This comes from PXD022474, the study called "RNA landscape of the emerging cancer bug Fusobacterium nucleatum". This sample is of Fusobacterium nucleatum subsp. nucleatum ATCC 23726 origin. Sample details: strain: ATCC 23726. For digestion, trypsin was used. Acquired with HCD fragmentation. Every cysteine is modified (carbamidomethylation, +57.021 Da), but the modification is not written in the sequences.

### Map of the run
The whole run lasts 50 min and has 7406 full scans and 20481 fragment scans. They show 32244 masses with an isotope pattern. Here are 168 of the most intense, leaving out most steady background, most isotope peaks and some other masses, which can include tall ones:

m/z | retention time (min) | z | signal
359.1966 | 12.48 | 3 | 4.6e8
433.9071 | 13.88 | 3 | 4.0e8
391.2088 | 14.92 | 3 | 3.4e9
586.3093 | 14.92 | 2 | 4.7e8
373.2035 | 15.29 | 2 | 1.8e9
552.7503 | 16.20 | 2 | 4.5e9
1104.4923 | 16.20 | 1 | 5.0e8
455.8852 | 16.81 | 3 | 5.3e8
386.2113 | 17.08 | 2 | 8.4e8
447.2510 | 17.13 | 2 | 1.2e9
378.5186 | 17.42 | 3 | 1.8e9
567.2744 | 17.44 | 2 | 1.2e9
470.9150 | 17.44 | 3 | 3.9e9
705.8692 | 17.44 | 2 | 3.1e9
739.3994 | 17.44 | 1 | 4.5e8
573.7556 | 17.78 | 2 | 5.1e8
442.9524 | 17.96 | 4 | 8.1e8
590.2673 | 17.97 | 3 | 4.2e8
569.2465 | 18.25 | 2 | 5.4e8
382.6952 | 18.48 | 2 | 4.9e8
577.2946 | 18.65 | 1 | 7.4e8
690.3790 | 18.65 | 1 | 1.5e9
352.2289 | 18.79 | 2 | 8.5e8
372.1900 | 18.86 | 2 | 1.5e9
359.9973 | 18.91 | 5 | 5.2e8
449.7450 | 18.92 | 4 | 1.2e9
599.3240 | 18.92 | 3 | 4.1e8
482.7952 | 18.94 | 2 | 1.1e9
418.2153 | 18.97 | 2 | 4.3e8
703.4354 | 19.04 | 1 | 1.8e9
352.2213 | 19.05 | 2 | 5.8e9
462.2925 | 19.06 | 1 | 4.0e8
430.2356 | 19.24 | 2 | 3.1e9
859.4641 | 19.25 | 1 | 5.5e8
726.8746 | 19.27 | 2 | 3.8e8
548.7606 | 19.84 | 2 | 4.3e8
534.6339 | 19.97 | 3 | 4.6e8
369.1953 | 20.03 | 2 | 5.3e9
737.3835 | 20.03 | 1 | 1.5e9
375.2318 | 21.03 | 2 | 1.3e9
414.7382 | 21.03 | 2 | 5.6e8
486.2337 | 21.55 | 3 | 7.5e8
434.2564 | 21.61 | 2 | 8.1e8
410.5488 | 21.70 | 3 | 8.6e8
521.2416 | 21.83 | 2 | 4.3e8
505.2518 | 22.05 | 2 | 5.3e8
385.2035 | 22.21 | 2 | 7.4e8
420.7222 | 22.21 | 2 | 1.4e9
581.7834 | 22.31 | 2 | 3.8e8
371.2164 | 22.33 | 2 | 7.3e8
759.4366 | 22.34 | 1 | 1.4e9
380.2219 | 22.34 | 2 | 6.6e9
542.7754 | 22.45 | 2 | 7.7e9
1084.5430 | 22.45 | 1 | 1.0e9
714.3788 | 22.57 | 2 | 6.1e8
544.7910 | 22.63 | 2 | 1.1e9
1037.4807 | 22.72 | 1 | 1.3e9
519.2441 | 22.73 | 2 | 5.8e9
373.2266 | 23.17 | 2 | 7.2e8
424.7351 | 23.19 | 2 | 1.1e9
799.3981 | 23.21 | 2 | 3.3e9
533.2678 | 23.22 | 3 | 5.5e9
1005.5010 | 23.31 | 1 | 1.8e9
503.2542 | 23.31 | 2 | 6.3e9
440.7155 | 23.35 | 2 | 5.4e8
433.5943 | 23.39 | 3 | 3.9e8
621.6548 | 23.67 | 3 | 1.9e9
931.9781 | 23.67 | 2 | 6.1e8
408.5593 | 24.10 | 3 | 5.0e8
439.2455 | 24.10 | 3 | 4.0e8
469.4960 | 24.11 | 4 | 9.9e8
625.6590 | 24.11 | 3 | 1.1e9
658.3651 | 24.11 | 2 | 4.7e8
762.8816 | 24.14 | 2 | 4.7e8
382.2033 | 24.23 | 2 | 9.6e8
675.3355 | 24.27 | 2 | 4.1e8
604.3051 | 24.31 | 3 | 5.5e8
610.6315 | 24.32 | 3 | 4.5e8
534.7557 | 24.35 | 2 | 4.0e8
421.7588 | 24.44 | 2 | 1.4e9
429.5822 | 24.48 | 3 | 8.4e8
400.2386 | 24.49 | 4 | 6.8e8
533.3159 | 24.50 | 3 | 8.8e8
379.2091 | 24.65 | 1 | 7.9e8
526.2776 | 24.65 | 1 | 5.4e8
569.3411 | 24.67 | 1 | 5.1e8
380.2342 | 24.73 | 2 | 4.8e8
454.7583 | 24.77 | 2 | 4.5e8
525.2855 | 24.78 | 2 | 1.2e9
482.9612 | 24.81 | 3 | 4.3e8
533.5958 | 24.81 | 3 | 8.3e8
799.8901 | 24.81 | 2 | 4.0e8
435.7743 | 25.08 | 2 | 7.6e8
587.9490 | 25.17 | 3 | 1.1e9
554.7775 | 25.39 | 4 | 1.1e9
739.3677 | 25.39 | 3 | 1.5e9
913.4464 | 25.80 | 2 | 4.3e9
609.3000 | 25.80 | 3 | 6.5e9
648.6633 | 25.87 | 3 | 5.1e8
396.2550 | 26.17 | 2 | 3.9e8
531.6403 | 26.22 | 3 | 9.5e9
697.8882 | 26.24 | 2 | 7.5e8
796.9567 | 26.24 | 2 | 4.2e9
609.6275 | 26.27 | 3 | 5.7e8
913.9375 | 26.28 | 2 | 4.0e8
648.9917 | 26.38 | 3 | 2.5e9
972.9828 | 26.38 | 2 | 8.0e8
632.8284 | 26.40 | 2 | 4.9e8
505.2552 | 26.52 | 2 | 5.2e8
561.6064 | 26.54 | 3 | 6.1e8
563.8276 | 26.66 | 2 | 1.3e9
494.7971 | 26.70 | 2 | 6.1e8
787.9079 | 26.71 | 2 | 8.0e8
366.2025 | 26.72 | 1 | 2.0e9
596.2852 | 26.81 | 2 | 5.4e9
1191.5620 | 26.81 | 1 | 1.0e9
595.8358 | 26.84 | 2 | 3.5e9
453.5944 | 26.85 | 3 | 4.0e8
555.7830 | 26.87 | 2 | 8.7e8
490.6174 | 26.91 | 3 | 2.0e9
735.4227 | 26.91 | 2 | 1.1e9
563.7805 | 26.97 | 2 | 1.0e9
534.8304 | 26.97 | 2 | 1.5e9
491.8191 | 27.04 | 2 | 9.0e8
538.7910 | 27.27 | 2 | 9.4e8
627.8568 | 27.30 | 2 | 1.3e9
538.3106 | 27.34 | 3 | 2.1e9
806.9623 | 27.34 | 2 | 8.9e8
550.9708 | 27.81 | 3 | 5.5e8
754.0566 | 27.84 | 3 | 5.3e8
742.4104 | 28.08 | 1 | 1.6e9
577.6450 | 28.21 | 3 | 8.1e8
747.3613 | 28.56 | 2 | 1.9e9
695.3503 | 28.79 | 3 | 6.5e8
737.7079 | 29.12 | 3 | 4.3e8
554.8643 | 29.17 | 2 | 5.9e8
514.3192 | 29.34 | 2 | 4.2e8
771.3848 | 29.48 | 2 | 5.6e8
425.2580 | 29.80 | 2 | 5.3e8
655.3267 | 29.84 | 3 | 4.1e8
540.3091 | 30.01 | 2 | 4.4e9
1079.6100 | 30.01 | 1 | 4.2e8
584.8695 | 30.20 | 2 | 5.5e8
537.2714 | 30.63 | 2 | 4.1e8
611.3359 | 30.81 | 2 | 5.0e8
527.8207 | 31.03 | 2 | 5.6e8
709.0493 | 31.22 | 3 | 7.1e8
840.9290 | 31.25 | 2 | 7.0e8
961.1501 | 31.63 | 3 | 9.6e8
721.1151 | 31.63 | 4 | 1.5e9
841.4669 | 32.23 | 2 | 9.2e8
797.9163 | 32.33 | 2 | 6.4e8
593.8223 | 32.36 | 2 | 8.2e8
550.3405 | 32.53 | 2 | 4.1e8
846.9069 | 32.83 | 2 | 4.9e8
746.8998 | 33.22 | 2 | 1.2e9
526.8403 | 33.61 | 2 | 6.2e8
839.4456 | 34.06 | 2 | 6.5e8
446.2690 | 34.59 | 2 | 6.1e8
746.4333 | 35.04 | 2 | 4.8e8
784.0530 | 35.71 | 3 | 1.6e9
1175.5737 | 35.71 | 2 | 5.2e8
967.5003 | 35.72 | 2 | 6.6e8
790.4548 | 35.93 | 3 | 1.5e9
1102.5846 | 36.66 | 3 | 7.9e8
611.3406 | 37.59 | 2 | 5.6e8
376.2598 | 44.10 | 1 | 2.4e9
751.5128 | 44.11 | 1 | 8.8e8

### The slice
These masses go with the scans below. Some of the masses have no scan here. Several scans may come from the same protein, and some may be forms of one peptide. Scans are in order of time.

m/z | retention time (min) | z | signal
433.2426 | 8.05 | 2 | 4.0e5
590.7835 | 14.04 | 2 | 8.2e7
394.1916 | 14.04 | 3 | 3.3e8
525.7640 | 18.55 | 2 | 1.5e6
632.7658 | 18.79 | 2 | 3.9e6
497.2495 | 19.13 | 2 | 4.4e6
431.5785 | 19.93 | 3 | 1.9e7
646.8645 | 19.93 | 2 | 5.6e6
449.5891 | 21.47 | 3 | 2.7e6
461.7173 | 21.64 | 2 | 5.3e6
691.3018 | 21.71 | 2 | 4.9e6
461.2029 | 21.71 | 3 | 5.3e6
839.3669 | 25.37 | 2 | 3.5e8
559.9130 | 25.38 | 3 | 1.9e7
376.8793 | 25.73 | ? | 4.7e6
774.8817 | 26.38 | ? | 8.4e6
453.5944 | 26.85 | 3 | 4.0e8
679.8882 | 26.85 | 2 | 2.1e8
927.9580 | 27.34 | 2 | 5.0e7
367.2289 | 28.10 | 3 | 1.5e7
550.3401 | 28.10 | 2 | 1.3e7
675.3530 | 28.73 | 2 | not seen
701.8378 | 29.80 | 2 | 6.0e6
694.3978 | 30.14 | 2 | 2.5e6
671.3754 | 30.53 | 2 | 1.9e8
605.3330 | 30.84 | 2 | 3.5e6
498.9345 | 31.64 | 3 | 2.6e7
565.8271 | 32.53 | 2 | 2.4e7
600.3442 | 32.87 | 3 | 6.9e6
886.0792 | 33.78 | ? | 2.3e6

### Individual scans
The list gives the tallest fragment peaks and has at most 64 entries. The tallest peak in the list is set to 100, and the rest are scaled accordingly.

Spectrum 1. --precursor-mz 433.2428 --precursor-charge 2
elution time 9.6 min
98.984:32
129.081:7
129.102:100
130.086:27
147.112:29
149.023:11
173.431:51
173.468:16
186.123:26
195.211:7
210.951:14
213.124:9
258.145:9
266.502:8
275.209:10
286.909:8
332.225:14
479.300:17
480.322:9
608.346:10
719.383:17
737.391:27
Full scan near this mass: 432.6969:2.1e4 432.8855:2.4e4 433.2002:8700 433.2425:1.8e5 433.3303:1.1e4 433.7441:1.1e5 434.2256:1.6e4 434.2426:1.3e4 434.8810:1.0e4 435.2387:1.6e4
Marked peaks: {"y1": 147.112, "y2": 275.209, "y3": 332.225, "y4": 479.300, "y5": 608.346, "y6": 737.391, "b2": 258.145, "b6": 719.383, "y1-18": 129.102, "y1-17": 130.086}
Best match: KEEFGKK - 0.99
From: 2-hydroxyglutaryl-CoA dehydratase D-component (hgdB, D5RC19)

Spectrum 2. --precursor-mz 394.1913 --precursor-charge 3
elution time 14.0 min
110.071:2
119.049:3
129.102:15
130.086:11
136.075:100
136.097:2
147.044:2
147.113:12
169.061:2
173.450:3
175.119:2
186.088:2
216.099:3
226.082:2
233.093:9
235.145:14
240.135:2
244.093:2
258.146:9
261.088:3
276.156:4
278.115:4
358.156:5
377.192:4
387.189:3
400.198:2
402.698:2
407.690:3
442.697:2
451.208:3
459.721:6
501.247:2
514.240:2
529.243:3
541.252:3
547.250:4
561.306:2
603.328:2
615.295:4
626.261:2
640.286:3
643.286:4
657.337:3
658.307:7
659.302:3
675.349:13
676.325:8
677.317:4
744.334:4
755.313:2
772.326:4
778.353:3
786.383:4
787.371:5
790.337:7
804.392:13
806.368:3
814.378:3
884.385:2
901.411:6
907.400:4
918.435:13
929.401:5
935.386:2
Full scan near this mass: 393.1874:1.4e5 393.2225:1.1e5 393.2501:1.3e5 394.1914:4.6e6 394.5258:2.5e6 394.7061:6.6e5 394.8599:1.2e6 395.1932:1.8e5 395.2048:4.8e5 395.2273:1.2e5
Marked peaks: {"y1": 147.113, "y2": 276.156, "y4": 561.306, "y5": 675.349, "y6": 804.392, "y6^2+": 402.698, "y7": 918.435, "y7^2+": 459.721, "y8^2+": 541.252, "b3": 377.192, "y1-18": 129.102, "y1-17": 130.086, "y2-18": 258.146, "y3-18": 387.189, "y5-18": 657.337, "y6-18": 786.383, "y6-17": 787.371, "y7-17": 901.411, "y7-17^2+": 451.208, "a2": 235.145, "internal NE-28": 216.099, "internal NE-18": 226.082, "internal NE": 244.093, "internal YN": 278.115, "internal ENR": 400.198, "internal NENR": 514.240, "internal ENRE": 529.243, "Y immonium": 136.075}
Best match: VYNENREEK - 0.99
From: 2-hydroxyglutaryl-CoA dehydratase D-component (hgdB, D5RC19)

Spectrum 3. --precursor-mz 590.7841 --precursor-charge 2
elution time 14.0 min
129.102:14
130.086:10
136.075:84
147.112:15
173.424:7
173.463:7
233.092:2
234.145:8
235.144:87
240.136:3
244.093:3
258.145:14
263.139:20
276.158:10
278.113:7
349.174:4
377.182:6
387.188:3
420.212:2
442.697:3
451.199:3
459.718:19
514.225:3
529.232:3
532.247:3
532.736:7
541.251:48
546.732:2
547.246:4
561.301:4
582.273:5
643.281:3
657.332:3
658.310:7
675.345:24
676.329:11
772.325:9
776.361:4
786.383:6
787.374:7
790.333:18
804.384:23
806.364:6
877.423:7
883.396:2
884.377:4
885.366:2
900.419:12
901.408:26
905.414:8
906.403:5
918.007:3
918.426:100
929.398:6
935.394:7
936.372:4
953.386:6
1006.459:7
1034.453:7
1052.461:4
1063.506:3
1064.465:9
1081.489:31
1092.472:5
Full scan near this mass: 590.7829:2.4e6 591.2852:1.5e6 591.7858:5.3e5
The same neutral mass as scan 2, at another charge and at about the same time. The peaks in common include that scan's y1, y2, y4, y5, y6, y7, y7^2+ and y8^2+.
Marked peaks: {"y1": 147.112, "y2": 276.158, "y4": 561.301, "y5": 675.345, "y6": 804.384, "y7": 918.426, "y7^2+": 459.718, "y8": 1081.489, "y8^2+": 541.251, "b2": 263.139, "b3": 377.182, "b6": 776.361, "b7": 905.414, "b8": 1034.453, "y1-18": 129.102, "y1-17": 130.086, "y2-18": 258.145, "y3-18": 387.188, "y5-18": 657.332, "y5-17": 658.310, "y6-18": 786.383, "y7-18": 900.419, "y7-17": 901.408, "y7-17^2+": 451.199, "y8-17": 1064.465, "y8-18^2+": 532.247, "y8-17^2+": 532.736, "a2": 235.144, "a8": 1006.459, "precursor-17^2+": 582.273, "internal NE": 244.093, "internal YN": 278.113, "Y immonium": 136.075}
Best match: VYNENREEK - 0.99
From: 2-hydroxyglutaryl-CoA dehydratase D-component (hgdB, D5RC19)

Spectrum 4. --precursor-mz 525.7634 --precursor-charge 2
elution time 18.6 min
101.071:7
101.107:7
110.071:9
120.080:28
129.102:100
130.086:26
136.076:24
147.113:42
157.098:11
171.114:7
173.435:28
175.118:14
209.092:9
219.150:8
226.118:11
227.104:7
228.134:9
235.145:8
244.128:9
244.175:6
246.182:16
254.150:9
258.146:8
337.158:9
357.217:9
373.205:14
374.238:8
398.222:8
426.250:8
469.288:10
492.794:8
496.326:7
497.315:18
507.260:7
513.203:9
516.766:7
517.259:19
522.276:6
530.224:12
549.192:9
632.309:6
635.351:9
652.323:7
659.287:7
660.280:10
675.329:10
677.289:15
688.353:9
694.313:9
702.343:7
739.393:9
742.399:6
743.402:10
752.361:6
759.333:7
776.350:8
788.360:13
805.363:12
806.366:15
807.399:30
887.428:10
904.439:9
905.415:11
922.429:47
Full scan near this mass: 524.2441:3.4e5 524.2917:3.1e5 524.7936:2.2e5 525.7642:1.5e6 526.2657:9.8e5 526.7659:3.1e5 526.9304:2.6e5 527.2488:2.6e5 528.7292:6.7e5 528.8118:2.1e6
Marked peaks: {"y1": 147.113, "y2": 246.182, "y3": 374.238, "y5": 635.351, "y7": 807.399, "y8": 922.429, "b2": 244.128, "b5": 530.224, "b6": 677.289, "y1-18": 129.102, "y1-17": 130.086, "y3-17": 357.217, "y8-17": 905.415, "b2-18": 226.118, "b2-17": 227.104, "b5-17": 513.203, "b6-18": 659.287, "a1": 101.107, "precursor-18^2+": 516.766, "precursor-17^2+": 517.259, "internal QV": 228.134, "Q immonium": 101.071, "F immonium": 120.080}
Best match: KDGDNFQVK - 0.99
From: tRNA-specific 2-thiouridylase MnmA 1 (mnmA1, Q8R5X3)

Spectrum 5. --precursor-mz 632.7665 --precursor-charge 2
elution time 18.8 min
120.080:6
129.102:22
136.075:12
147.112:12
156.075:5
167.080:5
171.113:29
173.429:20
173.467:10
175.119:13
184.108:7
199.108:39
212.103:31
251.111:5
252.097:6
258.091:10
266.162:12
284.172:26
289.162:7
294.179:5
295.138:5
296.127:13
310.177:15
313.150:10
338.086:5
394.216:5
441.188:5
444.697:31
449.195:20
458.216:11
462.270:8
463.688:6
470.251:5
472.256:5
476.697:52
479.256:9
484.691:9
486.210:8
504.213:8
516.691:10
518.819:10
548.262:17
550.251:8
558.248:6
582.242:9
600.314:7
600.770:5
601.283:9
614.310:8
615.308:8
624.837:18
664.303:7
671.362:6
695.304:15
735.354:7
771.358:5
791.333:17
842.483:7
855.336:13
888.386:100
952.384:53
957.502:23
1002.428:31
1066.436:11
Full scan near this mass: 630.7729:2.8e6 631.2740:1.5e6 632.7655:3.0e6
Marked peaks: {"y1": 175.119, "y2": 289.162, "y3": 449.195, "y4": 548.262, "y5": 695.304, "y6": 855.336, "y7": 952.384, "y7^2+": 476.697, "y8": 1066.436, "y9^2+": 582.242, "b2": 199.108, "b3": 313.150, "y6-64": 791.333, "y7-64": 888.386, "y7-64^2+": 444.697, "y8-64": 1002.428, "b3-18": 295.138, "b3-17": 296.127, "a2": 171.113, "precursor-64^2+": 600.770}
Best match: TPNPCM(+15.99)VCNR - 0.99
From: tRNA-specific 2-thiouridylase MnmA 1 (mnmA1, Q8R5X3)

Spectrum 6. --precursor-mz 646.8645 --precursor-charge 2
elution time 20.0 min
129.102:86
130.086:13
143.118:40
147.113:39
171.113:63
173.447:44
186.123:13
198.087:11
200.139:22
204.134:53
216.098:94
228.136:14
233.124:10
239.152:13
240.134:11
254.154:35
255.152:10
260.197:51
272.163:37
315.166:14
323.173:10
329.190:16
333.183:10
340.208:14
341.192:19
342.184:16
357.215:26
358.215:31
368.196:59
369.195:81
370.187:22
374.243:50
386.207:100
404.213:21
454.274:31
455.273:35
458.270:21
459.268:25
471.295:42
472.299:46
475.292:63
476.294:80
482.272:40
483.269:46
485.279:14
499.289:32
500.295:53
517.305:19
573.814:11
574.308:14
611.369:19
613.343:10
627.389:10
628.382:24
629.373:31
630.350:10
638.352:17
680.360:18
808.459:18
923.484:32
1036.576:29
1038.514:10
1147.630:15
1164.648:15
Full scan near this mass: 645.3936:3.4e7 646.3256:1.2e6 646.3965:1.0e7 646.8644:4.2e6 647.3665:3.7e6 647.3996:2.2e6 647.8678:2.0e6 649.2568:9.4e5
Marked peaks: {"y1": 147.113, "y2": 204.134, "y3": 333.183, "y4": 404.213, "y5": 517.305, "y6": 680.360, "y7": 808.459, "y8": 923.484, "y9": 1036.576, "y10": 1164.648, "b4": 485.279, "b10^2+": 573.814, "y1-18": 129.102, "y1-17": 130.086, "y2-18": 186.123, "y3-18": 315.166, "y4-18": 386.207, "y5-18": 499.289, "y10-17^2+": 574.308, "b2-18": 239.152, "b2-17": 240.134, "precursor-17^2+": 638.352, "internal LDK": 357.215}
Best match: KQLDKYLAEGK - 0.99
From: 2-hydroxyglutaryl-CoA dehydratase D-component (hgdB, D5RC19)

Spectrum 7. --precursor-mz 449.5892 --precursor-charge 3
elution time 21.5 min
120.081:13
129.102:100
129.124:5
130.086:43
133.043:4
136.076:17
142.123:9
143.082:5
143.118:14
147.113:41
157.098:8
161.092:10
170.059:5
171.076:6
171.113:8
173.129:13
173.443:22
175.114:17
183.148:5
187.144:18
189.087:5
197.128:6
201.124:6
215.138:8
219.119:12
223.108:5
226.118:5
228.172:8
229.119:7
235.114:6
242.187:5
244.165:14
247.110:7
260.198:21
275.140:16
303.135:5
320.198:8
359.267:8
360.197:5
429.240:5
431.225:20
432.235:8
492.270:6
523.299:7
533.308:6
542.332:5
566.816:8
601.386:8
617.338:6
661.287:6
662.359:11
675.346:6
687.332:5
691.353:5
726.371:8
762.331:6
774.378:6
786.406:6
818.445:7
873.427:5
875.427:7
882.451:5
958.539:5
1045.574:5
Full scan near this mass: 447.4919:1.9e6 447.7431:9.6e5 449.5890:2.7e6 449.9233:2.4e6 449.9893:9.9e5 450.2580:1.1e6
Marked peaks: {"y1": 147.113, "y2": 260.198, "y3": 359.267, "y5": 601.386, "y8": 958.539, "y9": 1045.574, "y9^2+": 523.299, "y10^2+": 566.816, "y11^2+": 617.338, "b2": 215.138, "b8": 875.427, "y1-18": 129.102, "y1-17": 130.086, "y2-18": 242.187, "b2-18": 197.128, "a2": 187.144}
Best match: ITSSDNKEIVLK - 0.99
From: Pyridine nucleotide-disulfide oxidoreductase (HMPREF0397_1349, D5RDR4)

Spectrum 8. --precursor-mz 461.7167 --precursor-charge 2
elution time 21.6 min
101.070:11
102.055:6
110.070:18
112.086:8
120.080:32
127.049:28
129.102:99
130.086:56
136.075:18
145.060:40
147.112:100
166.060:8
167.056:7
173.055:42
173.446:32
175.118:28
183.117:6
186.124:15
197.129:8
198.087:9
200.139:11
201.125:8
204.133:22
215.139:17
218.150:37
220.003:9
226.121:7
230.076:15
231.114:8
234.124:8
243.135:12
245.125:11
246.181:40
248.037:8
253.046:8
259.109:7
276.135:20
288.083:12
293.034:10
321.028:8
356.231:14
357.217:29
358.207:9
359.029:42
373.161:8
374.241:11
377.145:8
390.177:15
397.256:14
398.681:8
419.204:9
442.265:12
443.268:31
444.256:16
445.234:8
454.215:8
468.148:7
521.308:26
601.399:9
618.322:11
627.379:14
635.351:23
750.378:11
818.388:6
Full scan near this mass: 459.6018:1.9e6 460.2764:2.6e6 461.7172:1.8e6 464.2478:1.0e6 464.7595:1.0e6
Relative to scan 4, the neutral mass is about 128.09 Da lighter. The peaks in common include that scan's y1, y2, y3 and y5.
Marked peaks: {"y1": 147.112, "y2": 246.181, "y3": 374.241, "y4": 521.308, "y5": 635.351, "y6": 750.378, "b2": 173.055, "b3": 288.083, "y1-18": 129.102, "y1-17": 130.086, "y3-18": 356.231, "y3-17": 357.217, "y5-17": 618.322, "a2": 145.060, "internal DNF": 377.145, "internal NFQ": 390.177, "Q immonium": 101.070, "F immonium": 120.080}
Best match: DGDNFQVK - 0.99
From: tRNA-specific 2-thiouridylase MnmA 1 (mnmA1, Q8R5X3)

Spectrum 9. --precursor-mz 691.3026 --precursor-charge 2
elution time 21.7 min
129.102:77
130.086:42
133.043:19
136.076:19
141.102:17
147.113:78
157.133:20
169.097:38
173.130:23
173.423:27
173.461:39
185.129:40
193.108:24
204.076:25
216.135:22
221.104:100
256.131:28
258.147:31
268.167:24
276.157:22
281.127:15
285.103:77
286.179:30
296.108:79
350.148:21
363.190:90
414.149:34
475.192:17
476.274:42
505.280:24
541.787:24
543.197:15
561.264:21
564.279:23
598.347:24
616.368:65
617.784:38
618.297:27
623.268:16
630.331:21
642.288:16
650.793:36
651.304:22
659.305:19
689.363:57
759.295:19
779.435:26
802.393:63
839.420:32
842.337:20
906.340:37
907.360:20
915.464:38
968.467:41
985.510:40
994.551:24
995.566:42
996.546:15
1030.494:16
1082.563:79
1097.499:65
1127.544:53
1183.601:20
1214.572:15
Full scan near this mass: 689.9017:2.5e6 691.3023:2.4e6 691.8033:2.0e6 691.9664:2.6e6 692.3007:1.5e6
Marked peaks: {"y1": 147.113, "y2": 276.157, "y3": 363.190, "y4": 476.274, "y7": 839.420, "y8": 968.467, "y9": 1097.499, "y10^2+": 617.784, "b2": 285.103, "b3": 414.149, "b4": 543.197, "b7": 906.340, "y1-18": 129.102, "y1-17": 130.086, "y2-18": 258.147, "b2-64": 221.104, "b3-64": 350.148, "b6-18": 759.295, "b7-64": 842.337, "precursor-64^2+": 659.305}
Best match: M(+15.99)HEESFEISEK - 0.99
From: S-adenosylmethionine:tRNA ribosyltransferase-isomerase (queA, Q8R620)

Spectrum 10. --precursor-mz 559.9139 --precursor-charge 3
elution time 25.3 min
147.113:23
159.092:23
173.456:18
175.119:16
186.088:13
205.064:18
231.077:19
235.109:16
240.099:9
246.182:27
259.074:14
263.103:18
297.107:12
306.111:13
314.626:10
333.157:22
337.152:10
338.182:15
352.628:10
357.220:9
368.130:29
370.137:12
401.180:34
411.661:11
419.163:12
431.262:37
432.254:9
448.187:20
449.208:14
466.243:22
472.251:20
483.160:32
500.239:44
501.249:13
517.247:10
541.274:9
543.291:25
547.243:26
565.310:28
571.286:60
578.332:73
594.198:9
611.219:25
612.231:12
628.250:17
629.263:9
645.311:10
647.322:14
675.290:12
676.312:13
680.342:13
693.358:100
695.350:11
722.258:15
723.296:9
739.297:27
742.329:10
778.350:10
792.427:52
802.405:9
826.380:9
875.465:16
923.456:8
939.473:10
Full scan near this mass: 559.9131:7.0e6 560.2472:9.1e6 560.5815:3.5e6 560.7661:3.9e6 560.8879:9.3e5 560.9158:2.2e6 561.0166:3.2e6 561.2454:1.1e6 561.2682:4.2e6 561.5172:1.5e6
Marked peaks: {"y1": 147.113, "y2": 246.182, "y4": 431.262, "y5": 578.332, "y6": 693.358, "y7": 792.427, "y8": 939.473, "b2": 205.064, "b3": 368.130, "b4": 483.160, "b5": 611.219, "y3-17": 357.220, "y6-18^2+": 338.182, "y8-64": 875.465, "b6-17": 722.258, "internal FGQ": 333.157, "internal DFGQ": 448.187}
Best match: M(+15.99)GYDQQM(+15.99)VDFGQVK - 0.99
From: 2-hydroxyglutaryl-CoA dehydratase D-component (hgdB, D5RC19)

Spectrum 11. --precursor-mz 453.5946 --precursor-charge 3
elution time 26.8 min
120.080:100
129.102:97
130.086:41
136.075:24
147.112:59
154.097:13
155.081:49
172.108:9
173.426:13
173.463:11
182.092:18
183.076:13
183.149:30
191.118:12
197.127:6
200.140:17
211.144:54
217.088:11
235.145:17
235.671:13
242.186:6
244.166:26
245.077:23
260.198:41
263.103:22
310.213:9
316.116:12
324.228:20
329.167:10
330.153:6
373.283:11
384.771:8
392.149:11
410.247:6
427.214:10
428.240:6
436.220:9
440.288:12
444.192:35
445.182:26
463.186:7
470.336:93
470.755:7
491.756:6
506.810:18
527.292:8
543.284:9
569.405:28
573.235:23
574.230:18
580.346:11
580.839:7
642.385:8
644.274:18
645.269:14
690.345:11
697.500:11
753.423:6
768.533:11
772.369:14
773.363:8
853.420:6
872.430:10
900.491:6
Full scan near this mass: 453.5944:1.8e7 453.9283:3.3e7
Marked peaks: {"y1": 147.112, "y2": 260.198, "y3": 373.283, "y4": 470.336, "y4^2+": 235.671, "y5": 569.405, "y6": 697.500, "y7": 768.533, "y7^2+": 384.771, "y9^2+": 506.810, "y10^2+": 580.346, "y1-18": 129.102, "y1-17": 130.086, "y2-18": 242.186, "y8-18^2+": 440.288, "b2-18": 182.092, "b2-17": 183.076, "b3-18": 329.167, "b4-18": 444.192, "b5-18": 573.235, "b6-18": 644.274, "b7-18": 772.369, "b8-17": 872.430, "b8-18^2+": 436.220, "a2": 172.108, "internal PL-28": 183.149, "internal VP": 197.127, "internal AK": 200.140, "internal PL": 211.144, "internal DE": 245.077, "internal FD": 263.103, "internal VPL": 310.213, "internal DEA": 316.116, "internal PLI": 324.228, "internal FDE": 392.149, "internal AFDE": 463.186, "F immonium": 120.080}
Best match: QAFDEAKVPLIK - 0.99
From: 2-hydroxyglutaryl-CoA dehydratase D-component (hgdB, D5RC19)

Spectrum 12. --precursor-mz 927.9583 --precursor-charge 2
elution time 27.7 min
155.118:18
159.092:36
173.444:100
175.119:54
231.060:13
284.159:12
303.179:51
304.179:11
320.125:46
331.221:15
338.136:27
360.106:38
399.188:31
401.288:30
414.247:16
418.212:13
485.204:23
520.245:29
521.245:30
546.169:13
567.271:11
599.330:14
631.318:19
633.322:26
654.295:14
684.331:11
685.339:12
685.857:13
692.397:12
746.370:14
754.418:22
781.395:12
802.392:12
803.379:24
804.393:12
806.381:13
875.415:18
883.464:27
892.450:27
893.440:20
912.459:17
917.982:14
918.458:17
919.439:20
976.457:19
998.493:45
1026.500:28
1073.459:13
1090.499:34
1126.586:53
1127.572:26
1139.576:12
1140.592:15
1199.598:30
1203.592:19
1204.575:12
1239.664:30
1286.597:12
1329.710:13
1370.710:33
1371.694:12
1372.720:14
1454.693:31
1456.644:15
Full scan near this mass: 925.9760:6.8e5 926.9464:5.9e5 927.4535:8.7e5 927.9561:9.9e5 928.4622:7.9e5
Marked peaks: {"y1": 175.119, "y3": 401.288, "y6": 754.418, "y7": 883.464, "y8": 998.493, "y9": 1126.586, "y10": 1239.664, "y11": 1370.710, "y11^2+": 685.857, "b3": 338.136, "b4": 485.204, "b3-18": 320.125, "precursor-17^2+": 919.439}
Best match: SSYFMLKDEHTDLLR - 0.99
From: 2-hydroxyglutaryl-CoA dehydratase D-component (hgdB, D5RC19)

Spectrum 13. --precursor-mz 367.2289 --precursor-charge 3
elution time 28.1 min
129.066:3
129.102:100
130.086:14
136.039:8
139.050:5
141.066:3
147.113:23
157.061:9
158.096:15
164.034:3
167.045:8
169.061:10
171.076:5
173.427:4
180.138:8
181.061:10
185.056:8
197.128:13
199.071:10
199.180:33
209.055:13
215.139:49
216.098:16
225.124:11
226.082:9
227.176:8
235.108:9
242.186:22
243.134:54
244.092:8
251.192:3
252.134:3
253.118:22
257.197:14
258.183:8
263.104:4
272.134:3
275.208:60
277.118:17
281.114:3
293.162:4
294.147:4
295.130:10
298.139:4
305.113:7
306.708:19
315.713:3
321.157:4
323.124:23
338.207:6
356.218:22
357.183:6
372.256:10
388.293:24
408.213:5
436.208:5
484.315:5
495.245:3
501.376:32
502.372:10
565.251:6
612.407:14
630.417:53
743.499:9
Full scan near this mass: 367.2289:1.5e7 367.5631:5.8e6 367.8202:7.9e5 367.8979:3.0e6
Marked peaks: {"y1": 147.113, "y2": 275.208, "y3": 388.293, "y4": 501.376, "y4^2+": 251.192, "y5": 630.417, "y5^2+": 315.713, "y6": 743.499, "y6^2+": 372.256, "b2": 244.092, "y1-18": 129.102, "y1-17": 130.086, "y2-18": 257.197, "y2-17": 258.183, "y5-18": 612.407, "y5-18^2+": 306.708, "y8-18^2+": 484.315, "b2-18": 226.082, "a2": 216.098, "internal ELI-18": 338.207, "internal ELI": 356.218}
Best match: NELIELIKK - 0.99
From: Threonine/alanine tRNA ligase second additional domain protein (HMPREF0397_2077, D5RFU2)

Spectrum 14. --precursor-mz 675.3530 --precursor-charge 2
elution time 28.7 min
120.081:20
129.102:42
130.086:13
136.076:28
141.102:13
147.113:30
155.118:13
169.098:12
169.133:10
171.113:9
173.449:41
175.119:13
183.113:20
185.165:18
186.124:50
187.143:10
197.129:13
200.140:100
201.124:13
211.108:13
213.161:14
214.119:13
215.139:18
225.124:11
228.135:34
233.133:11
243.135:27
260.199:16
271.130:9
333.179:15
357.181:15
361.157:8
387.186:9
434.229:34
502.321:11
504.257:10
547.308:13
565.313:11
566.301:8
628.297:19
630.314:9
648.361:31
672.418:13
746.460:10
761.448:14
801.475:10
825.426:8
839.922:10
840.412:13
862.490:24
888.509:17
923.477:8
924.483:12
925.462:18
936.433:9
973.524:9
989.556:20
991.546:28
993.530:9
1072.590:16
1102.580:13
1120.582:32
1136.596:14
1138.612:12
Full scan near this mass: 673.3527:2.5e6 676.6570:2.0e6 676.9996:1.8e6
Marked peaks: {"y1": 147.113, "y2": 260.199, "y4": 502.321, "y6": 672.418, "y7": 801.475, "y8": 888.509, "y9": 989.556, "y10": 1136.596, "b2": 214.119, "b3": 361.157, "y1-18": 129.102, "y1-17": 130.086, "y10-64": 1072.590, "a2": 186.124}
Best match: NVM(+15.99)TSEGILELK - 0.99
From: Pyridine nucleotide-disulfide oxidoreductase (HMPREF0397_1349, D5RDR4)

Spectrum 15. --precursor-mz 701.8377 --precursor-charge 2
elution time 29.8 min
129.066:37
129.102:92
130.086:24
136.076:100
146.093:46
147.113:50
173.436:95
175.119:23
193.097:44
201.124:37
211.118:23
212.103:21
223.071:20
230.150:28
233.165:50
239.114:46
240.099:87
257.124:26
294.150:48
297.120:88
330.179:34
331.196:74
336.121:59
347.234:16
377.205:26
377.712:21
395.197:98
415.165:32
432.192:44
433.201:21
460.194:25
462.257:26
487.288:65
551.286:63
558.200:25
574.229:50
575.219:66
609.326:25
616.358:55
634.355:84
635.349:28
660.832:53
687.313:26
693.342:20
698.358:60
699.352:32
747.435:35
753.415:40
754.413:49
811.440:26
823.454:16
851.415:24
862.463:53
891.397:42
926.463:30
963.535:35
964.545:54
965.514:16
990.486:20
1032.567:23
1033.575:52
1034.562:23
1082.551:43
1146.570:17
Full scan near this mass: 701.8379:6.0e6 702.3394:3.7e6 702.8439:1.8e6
Marked peaks: {"y1": 147.113, "y2": 294.150, "y3": 395.197, "y5": 551.286, "y6": 698.358, "y7": 811.440, "y8": 926.463, "y10": 1146.570, "b2": 257.124, "y1-18": 129.102, "y1-17": 130.086, "y2-64": 230.150, "y3-64": 331.196, "y5-64": 487.288, "y6-64": 634.355, "y8-64": 862.463, "y10-64": 1082.551, "b2-18": 239.114, "b2-17": 240.099, "b3-17": 297.120, "b5-18": 574.229, "b5-17": 575.219, "b6-18": 687.313, "b8-18": 891.397, "b9-18": 990.486, "internal GYD": 336.121, "Y immonium": 136.076}
Best match: QQGYDIFGVTM(+15.99)K - 0.99
From: tRNA-specific 2-thiouridylase MnmA 1 (mnmA1, Q8R5X3)

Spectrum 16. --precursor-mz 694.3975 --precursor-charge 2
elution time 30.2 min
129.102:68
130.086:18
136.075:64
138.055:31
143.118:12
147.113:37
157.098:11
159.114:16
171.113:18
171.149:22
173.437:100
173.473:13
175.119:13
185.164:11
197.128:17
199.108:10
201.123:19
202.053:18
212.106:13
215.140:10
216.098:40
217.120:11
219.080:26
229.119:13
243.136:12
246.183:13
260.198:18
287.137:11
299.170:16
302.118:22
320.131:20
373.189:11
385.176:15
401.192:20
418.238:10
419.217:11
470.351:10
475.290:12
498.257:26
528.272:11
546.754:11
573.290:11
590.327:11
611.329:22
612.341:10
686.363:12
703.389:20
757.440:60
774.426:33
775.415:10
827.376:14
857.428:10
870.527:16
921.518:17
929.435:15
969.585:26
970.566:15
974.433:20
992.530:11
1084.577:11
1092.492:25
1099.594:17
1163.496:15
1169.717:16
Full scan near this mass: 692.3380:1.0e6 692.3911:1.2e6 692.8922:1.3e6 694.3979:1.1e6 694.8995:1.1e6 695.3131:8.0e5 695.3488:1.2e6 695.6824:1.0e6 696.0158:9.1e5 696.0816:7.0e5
Marked peaks: {"y1": 147.113, "y2": 260.198, "y7": 757.440, "y8": 870.527, "y9": 969.585, "y11": 1169.717, "b2": 219.080, "b3": 320.131, "y1-18": 129.102, "y1-17": 130.086, "b3-18": 302.118, "b4-18": 401.192, "internal PTGEI": 498.257}
Best match: AM(+15.99)TVVLPTGEIIK - 0.95
From: Putative glycolate oxidase, subunit GlcD (glcD, D5REL4)

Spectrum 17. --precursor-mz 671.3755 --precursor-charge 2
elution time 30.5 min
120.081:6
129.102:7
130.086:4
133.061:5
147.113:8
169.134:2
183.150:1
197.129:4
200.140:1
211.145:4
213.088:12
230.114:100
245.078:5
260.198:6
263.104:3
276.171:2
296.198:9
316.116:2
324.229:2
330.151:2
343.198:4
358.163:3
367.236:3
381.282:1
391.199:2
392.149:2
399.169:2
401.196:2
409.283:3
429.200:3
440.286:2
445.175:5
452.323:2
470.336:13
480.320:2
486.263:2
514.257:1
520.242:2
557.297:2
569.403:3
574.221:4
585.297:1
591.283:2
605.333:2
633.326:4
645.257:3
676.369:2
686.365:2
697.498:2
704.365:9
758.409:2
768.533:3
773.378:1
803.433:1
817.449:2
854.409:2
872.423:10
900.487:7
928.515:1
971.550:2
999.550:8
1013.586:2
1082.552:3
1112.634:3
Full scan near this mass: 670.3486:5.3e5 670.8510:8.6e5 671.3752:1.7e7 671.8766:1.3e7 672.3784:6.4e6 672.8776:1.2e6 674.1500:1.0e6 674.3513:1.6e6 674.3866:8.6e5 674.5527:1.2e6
Relative to scan 11, this peptide measures about 17.03 Da lighter. The peaks in common include that scan's y1, y2, y4, y5, y6 and y7.
Marked peaks: {"y1": 147.113, "y2": 260.198, "y4": 470.336, "y5": 569.403, "y6": 697.498, "y7": 768.533, "b3": 330.151, "b4": 445.175, "b5": 574.221, "b6": 645.257, "b8": 872.423, "b10": 1082.552, "y1-18": 129.102, "y1-17": 130.086, "y4-18": 452.323, "y8-18^2+": 440.286, "b8-18": 854.409, "internal DEA": 316.116, "internal PLI": 324.229, "internal FDE": 392.149, "F immonium": 120.081}
Best match: (-17.03)-QAFDEAKVPLIK - 0.99
From: 2-hydroxyglutaryl-CoA dehydratase D-component (hgdB, D5RC19)

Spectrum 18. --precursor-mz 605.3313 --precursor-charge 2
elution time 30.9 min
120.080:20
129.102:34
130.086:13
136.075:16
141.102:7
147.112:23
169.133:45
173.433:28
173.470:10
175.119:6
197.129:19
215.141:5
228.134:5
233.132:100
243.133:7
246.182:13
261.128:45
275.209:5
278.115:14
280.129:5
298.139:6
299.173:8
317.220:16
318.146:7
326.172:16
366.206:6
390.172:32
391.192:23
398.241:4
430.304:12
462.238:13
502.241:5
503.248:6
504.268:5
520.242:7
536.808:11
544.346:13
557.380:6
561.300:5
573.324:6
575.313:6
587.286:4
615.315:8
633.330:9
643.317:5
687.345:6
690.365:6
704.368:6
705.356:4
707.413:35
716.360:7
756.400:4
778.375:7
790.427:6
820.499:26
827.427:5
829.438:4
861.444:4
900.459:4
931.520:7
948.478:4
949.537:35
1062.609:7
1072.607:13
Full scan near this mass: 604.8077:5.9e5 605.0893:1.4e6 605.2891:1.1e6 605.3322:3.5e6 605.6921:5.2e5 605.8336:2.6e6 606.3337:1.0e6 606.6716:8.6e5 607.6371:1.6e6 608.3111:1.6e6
Marked peaks: {"y1": 147.112, "y2": 246.182, "y3": 317.220, "y4": 430.304, "y5": 544.346, "y6": 707.413, "y7": 820.499, "y8": 949.537, "y9": 1062.609, "b2": 261.128, "b3": 390.172, "b4": 503.248, "y1-18": 129.102, "y1-17": 130.086, "y8-18": 931.520, "b2-64": 197.129, "b3-64": 326.172, "b6-64": 716.360, "a2": 233.132, "internal LE-28": 215.141, "internal NL": 228.134, "internal LE": 243.133, "internal YN": 278.115, "internal NLA": 299.173, "internal NLAV": 398.241, "internal YNLA": 462.238, "internal EIYN": 520.242, "Y immonium": 136.075}
Best match: M(+15.99)LEIYNLAVK - 0.99
From: S-adenosylmethionine:tRNA ribosyltransferase-isomerase (queA, Q8R620)

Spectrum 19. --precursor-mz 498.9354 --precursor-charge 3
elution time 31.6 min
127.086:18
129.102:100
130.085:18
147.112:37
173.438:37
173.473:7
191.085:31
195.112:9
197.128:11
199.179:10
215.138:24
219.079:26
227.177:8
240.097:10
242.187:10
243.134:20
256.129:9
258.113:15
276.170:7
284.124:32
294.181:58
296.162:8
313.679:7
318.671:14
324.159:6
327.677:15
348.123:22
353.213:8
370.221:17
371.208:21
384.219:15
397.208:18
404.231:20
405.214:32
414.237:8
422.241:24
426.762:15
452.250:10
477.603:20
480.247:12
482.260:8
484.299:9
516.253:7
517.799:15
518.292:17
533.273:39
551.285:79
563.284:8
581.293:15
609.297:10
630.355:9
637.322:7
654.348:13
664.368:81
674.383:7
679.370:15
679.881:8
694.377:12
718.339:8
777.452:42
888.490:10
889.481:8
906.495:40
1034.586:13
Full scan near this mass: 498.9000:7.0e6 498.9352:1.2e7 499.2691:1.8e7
Marked peaks: {"y1": 147.112, "y2": 294.181, "y3": 422.241, "y4": 551.285, "y5": 664.368, "y6": 777.452, "y7": 906.495, "y8": 1034.586, "y8^2+": 517.799, "y11^2+": 674.383, "b2": 219.079, "b3": 348.123, "b6": 718.339, "y1-18": 129.102, "y1-17": 130.085, "y2-18": 276.170, "y3-18": 404.231, "y3-17": 405.214, "y4-18": 533.273, "y7-18": 888.490, "y10-17^2+": 630.355, "b3-64": 284.124, "b4-64": 397.208, "b6-64": 654.348, "a2": 191.085, "precursor-64^3+": 477.603, "internal LL-28": 199.179, "internal EI-28": 215.138, "internal LL": 227.177, "internal IK": 242.187, "internal EI": 243.134}
Best match: M(+15.99)AEIKELLEQFK - 0.99
From: 2-hydroxyglutaryl-CoA dehydratase D-component (hgdB, D5RC19)

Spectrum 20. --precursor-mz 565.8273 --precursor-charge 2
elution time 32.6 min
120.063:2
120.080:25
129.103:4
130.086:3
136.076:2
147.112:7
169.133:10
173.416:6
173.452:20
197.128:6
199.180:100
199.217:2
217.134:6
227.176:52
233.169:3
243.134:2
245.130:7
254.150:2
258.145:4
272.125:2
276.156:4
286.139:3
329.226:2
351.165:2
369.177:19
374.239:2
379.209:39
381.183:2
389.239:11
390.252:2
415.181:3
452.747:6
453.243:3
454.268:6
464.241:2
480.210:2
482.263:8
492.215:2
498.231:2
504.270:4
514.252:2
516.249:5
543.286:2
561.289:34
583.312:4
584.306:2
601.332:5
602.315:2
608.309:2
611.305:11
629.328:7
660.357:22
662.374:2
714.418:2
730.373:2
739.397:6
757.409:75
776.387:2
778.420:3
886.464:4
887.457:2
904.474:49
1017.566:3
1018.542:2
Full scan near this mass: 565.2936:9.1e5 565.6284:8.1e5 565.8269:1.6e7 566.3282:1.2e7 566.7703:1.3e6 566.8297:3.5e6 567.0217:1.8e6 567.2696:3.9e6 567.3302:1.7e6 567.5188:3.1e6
Marked peaks: {"y1": 147.112, "y2": 276.156, "y3": 389.239, "y4": 504.270, "y5": 561.289, "y6": 660.357, "y7": 757.409, "y7^2+": 379.209, "y8": 904.474, "y8^2+": 452.747, "y9": 1017.566, "b2": 227.176, "b3": 374.239, "y1-18": 129.103, "y1-17": 130.086, "y2-18": 258.145, "y5-18": 543.286, "y7-18": 739.397, "y8-18": 886.464, "y8-17": 887.457, "a2": 199.180, "internal PV-28": 169.133, "internal PV": 197.128, "internal FP-28": 217.134, "internal LE": 243.134, "internal FP": 245.130, "internal PVG": 254.150, "internal VGD": 272.125, "internal GDL": 286.139, "internal PVGD": 369.177, "internal GDLE": 415.181, "internal PVGDL": 482.263, "internal PVGDLE": 611.305, "F immonium": 120.080}
Best match: IIFPVGDLEK - 0.99
From: tRNA-specific 2-thiouridylase MnmA 1 (mnmA1, Q8R5X3)

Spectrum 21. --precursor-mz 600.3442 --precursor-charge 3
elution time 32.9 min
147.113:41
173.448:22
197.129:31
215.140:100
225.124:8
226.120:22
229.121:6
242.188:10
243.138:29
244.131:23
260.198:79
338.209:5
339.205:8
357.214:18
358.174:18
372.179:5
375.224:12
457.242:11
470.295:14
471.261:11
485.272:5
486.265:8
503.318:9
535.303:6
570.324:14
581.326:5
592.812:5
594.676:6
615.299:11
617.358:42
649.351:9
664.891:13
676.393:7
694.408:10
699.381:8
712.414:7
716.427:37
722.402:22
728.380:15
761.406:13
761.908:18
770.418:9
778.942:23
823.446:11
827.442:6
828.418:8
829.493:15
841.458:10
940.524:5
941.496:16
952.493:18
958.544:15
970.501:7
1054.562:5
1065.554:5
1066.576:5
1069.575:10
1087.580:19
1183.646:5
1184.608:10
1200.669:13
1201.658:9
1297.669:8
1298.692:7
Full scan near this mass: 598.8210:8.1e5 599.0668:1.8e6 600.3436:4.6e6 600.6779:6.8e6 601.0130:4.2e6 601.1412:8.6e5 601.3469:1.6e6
Marked peaks: {"y1": 147.113, "y2": 260.198, "y3": 375.224, "y4": 503.318, "y5": 617.358, "y6": 716.427, "y7": 829.493, "y8": 958.544, "y9": 1087.580, "y10": 1200.669, "y11^2+": 664.891, "y12^2+": 722.402, "y13^2+": 778.942, "b2": 243.138, "b6": 712.414, "b7": 841.458, "b8": 970.501, "b13^2+": 770.418, "y3-18": 357.214, "y8-18": 940.524, "y8-17^2+": 471.261, "y9-18": 1069.575, "y9-18^2+": 535.303, "y10-17": 1183.646, "b2-18": 225.124, "b3-18": 338.209, "b5-18": 581.326, "b6-18": 694.408, "b7-18": 823.446, "b8-18": 952.493, "b9-17": 1066.576, "b13-18^2+": 761.406, "b13-17^2+": 761.908, "a2": 215.140, "precursor-17^3+": 594.676, "internal IIDK": 470.295}
Best match: EIIDKLEELVNKDIK - 0.99
From: Threonine/alanine tRNA ligase second additional domain protein (HMPREF0397_2077, D5RFU2)

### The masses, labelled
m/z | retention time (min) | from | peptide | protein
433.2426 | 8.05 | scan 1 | KEEFGKK | hgdB
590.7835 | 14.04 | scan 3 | VYNENREEK | hgdB
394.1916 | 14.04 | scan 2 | VYNENREEK | hgdB
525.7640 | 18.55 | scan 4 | KDGDNFQVK | mnmA1
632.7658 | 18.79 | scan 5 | TPNPCM(+15.99)VCNR | mnmA1
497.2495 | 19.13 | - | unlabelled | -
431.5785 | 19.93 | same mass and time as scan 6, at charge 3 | KQLDKYLAEGK | hgdB
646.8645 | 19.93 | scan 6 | KQLDKYLAEGK | hgdB
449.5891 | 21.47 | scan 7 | ITSSDNKEIVLK | Pyridine nucleotide-disulfide oxidoreductase (D5RDR4)
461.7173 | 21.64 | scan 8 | DGDNFQVK | mnmA1
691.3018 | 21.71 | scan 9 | M(+15.99)HEESFEISEK | queA
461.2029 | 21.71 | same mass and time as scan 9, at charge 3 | M(+15.99)HEESFEISEK | queA
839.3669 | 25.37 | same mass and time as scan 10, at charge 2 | M(+15.99)GYDQQM(+15.99)VDFGQVK | hgdB
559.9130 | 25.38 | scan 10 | M(+15.99)GYDQQM(+15.99)VDFGQVK | hgdB
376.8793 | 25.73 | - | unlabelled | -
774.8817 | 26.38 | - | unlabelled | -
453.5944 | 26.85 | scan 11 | QAFDEAKVPLIK | hgdB
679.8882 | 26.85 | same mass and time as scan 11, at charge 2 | QAFDEAKVPLIK | hgdB
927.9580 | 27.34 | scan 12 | SSYFMLKDEHTDLLR | hgdB
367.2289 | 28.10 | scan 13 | NELIELIKK | Threonine/alanine tRNA ligase second additional domain protein (D5RFU2)
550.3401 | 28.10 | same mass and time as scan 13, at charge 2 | NELIELIKK | Threonine/alanine tRNA ligase second additional domain protein (D5RFU2)
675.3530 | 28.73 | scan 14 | NVM(+15.99)TSEGILELK | Pyridine nucleotide-disulfide oxidoreductase (D5RDR4)
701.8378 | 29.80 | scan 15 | QQGYDIFGVTM(+15.99)K | mnmA1
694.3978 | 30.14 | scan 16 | AM(+15.99)TVVLPTGEIIK | glcD
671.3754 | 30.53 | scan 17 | (-17.03)-QAFDEAKVPLIK | hgdB
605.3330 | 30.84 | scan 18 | M(+15.99)LEIYNLAVK | queA
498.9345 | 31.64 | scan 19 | M(+15.99)AEIKELLEQFK | hgdB
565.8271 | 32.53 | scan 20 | IIFPVGDLEK | mnmA1
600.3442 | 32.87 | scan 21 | EIIDKLEELVNKDIK | Threonine/alanine tRNA ligase second additional domain protein (D5RFU2)
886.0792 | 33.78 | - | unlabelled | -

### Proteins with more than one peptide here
- Scans 1, 2, 3, 6, 10, 11, 12, 17 and 19: 7 peptides of 2-hydroxyglutaryl-CoA dehydratase D-component (hgdB, D5RC19). These scans cover residues 1-12, 20-30, 131-137, 169-177, 202-216 and 342-367 of its 382 residues.
- Scans 4, 5, 8, 15 and 20: 5 peptides of tRNA-specific 2-thiouridylase MnmA 1 (mnmA1, Q8R5X3). These scans cover residues 45-56, 102-111, 168-177 and 322-330 of its 362 residues.
- Scans 7 and 14: 2 peptides of Pyridine nucleotide-disulfide oxidoreductase (HMPREF0397_1349, D5RDR4). These scans cover residues 126-137 and 161-172 of its 459 residues.
- Scans 9 and 18: 2 peptides of S-adenosylmethionine:tRNA ribosyltransferase-isomerase (queA, Q8R620). These scans cover residues 234-244 and 327-336 of its 351 residues.
- Scans 13 and 21: 2 peptides of Threonine/alanine tRNA ligase second additional domain protein (HMPREF0397_2077, D5RFU2). These scans cover residues 118-132 and 360-368 of its 373 residues.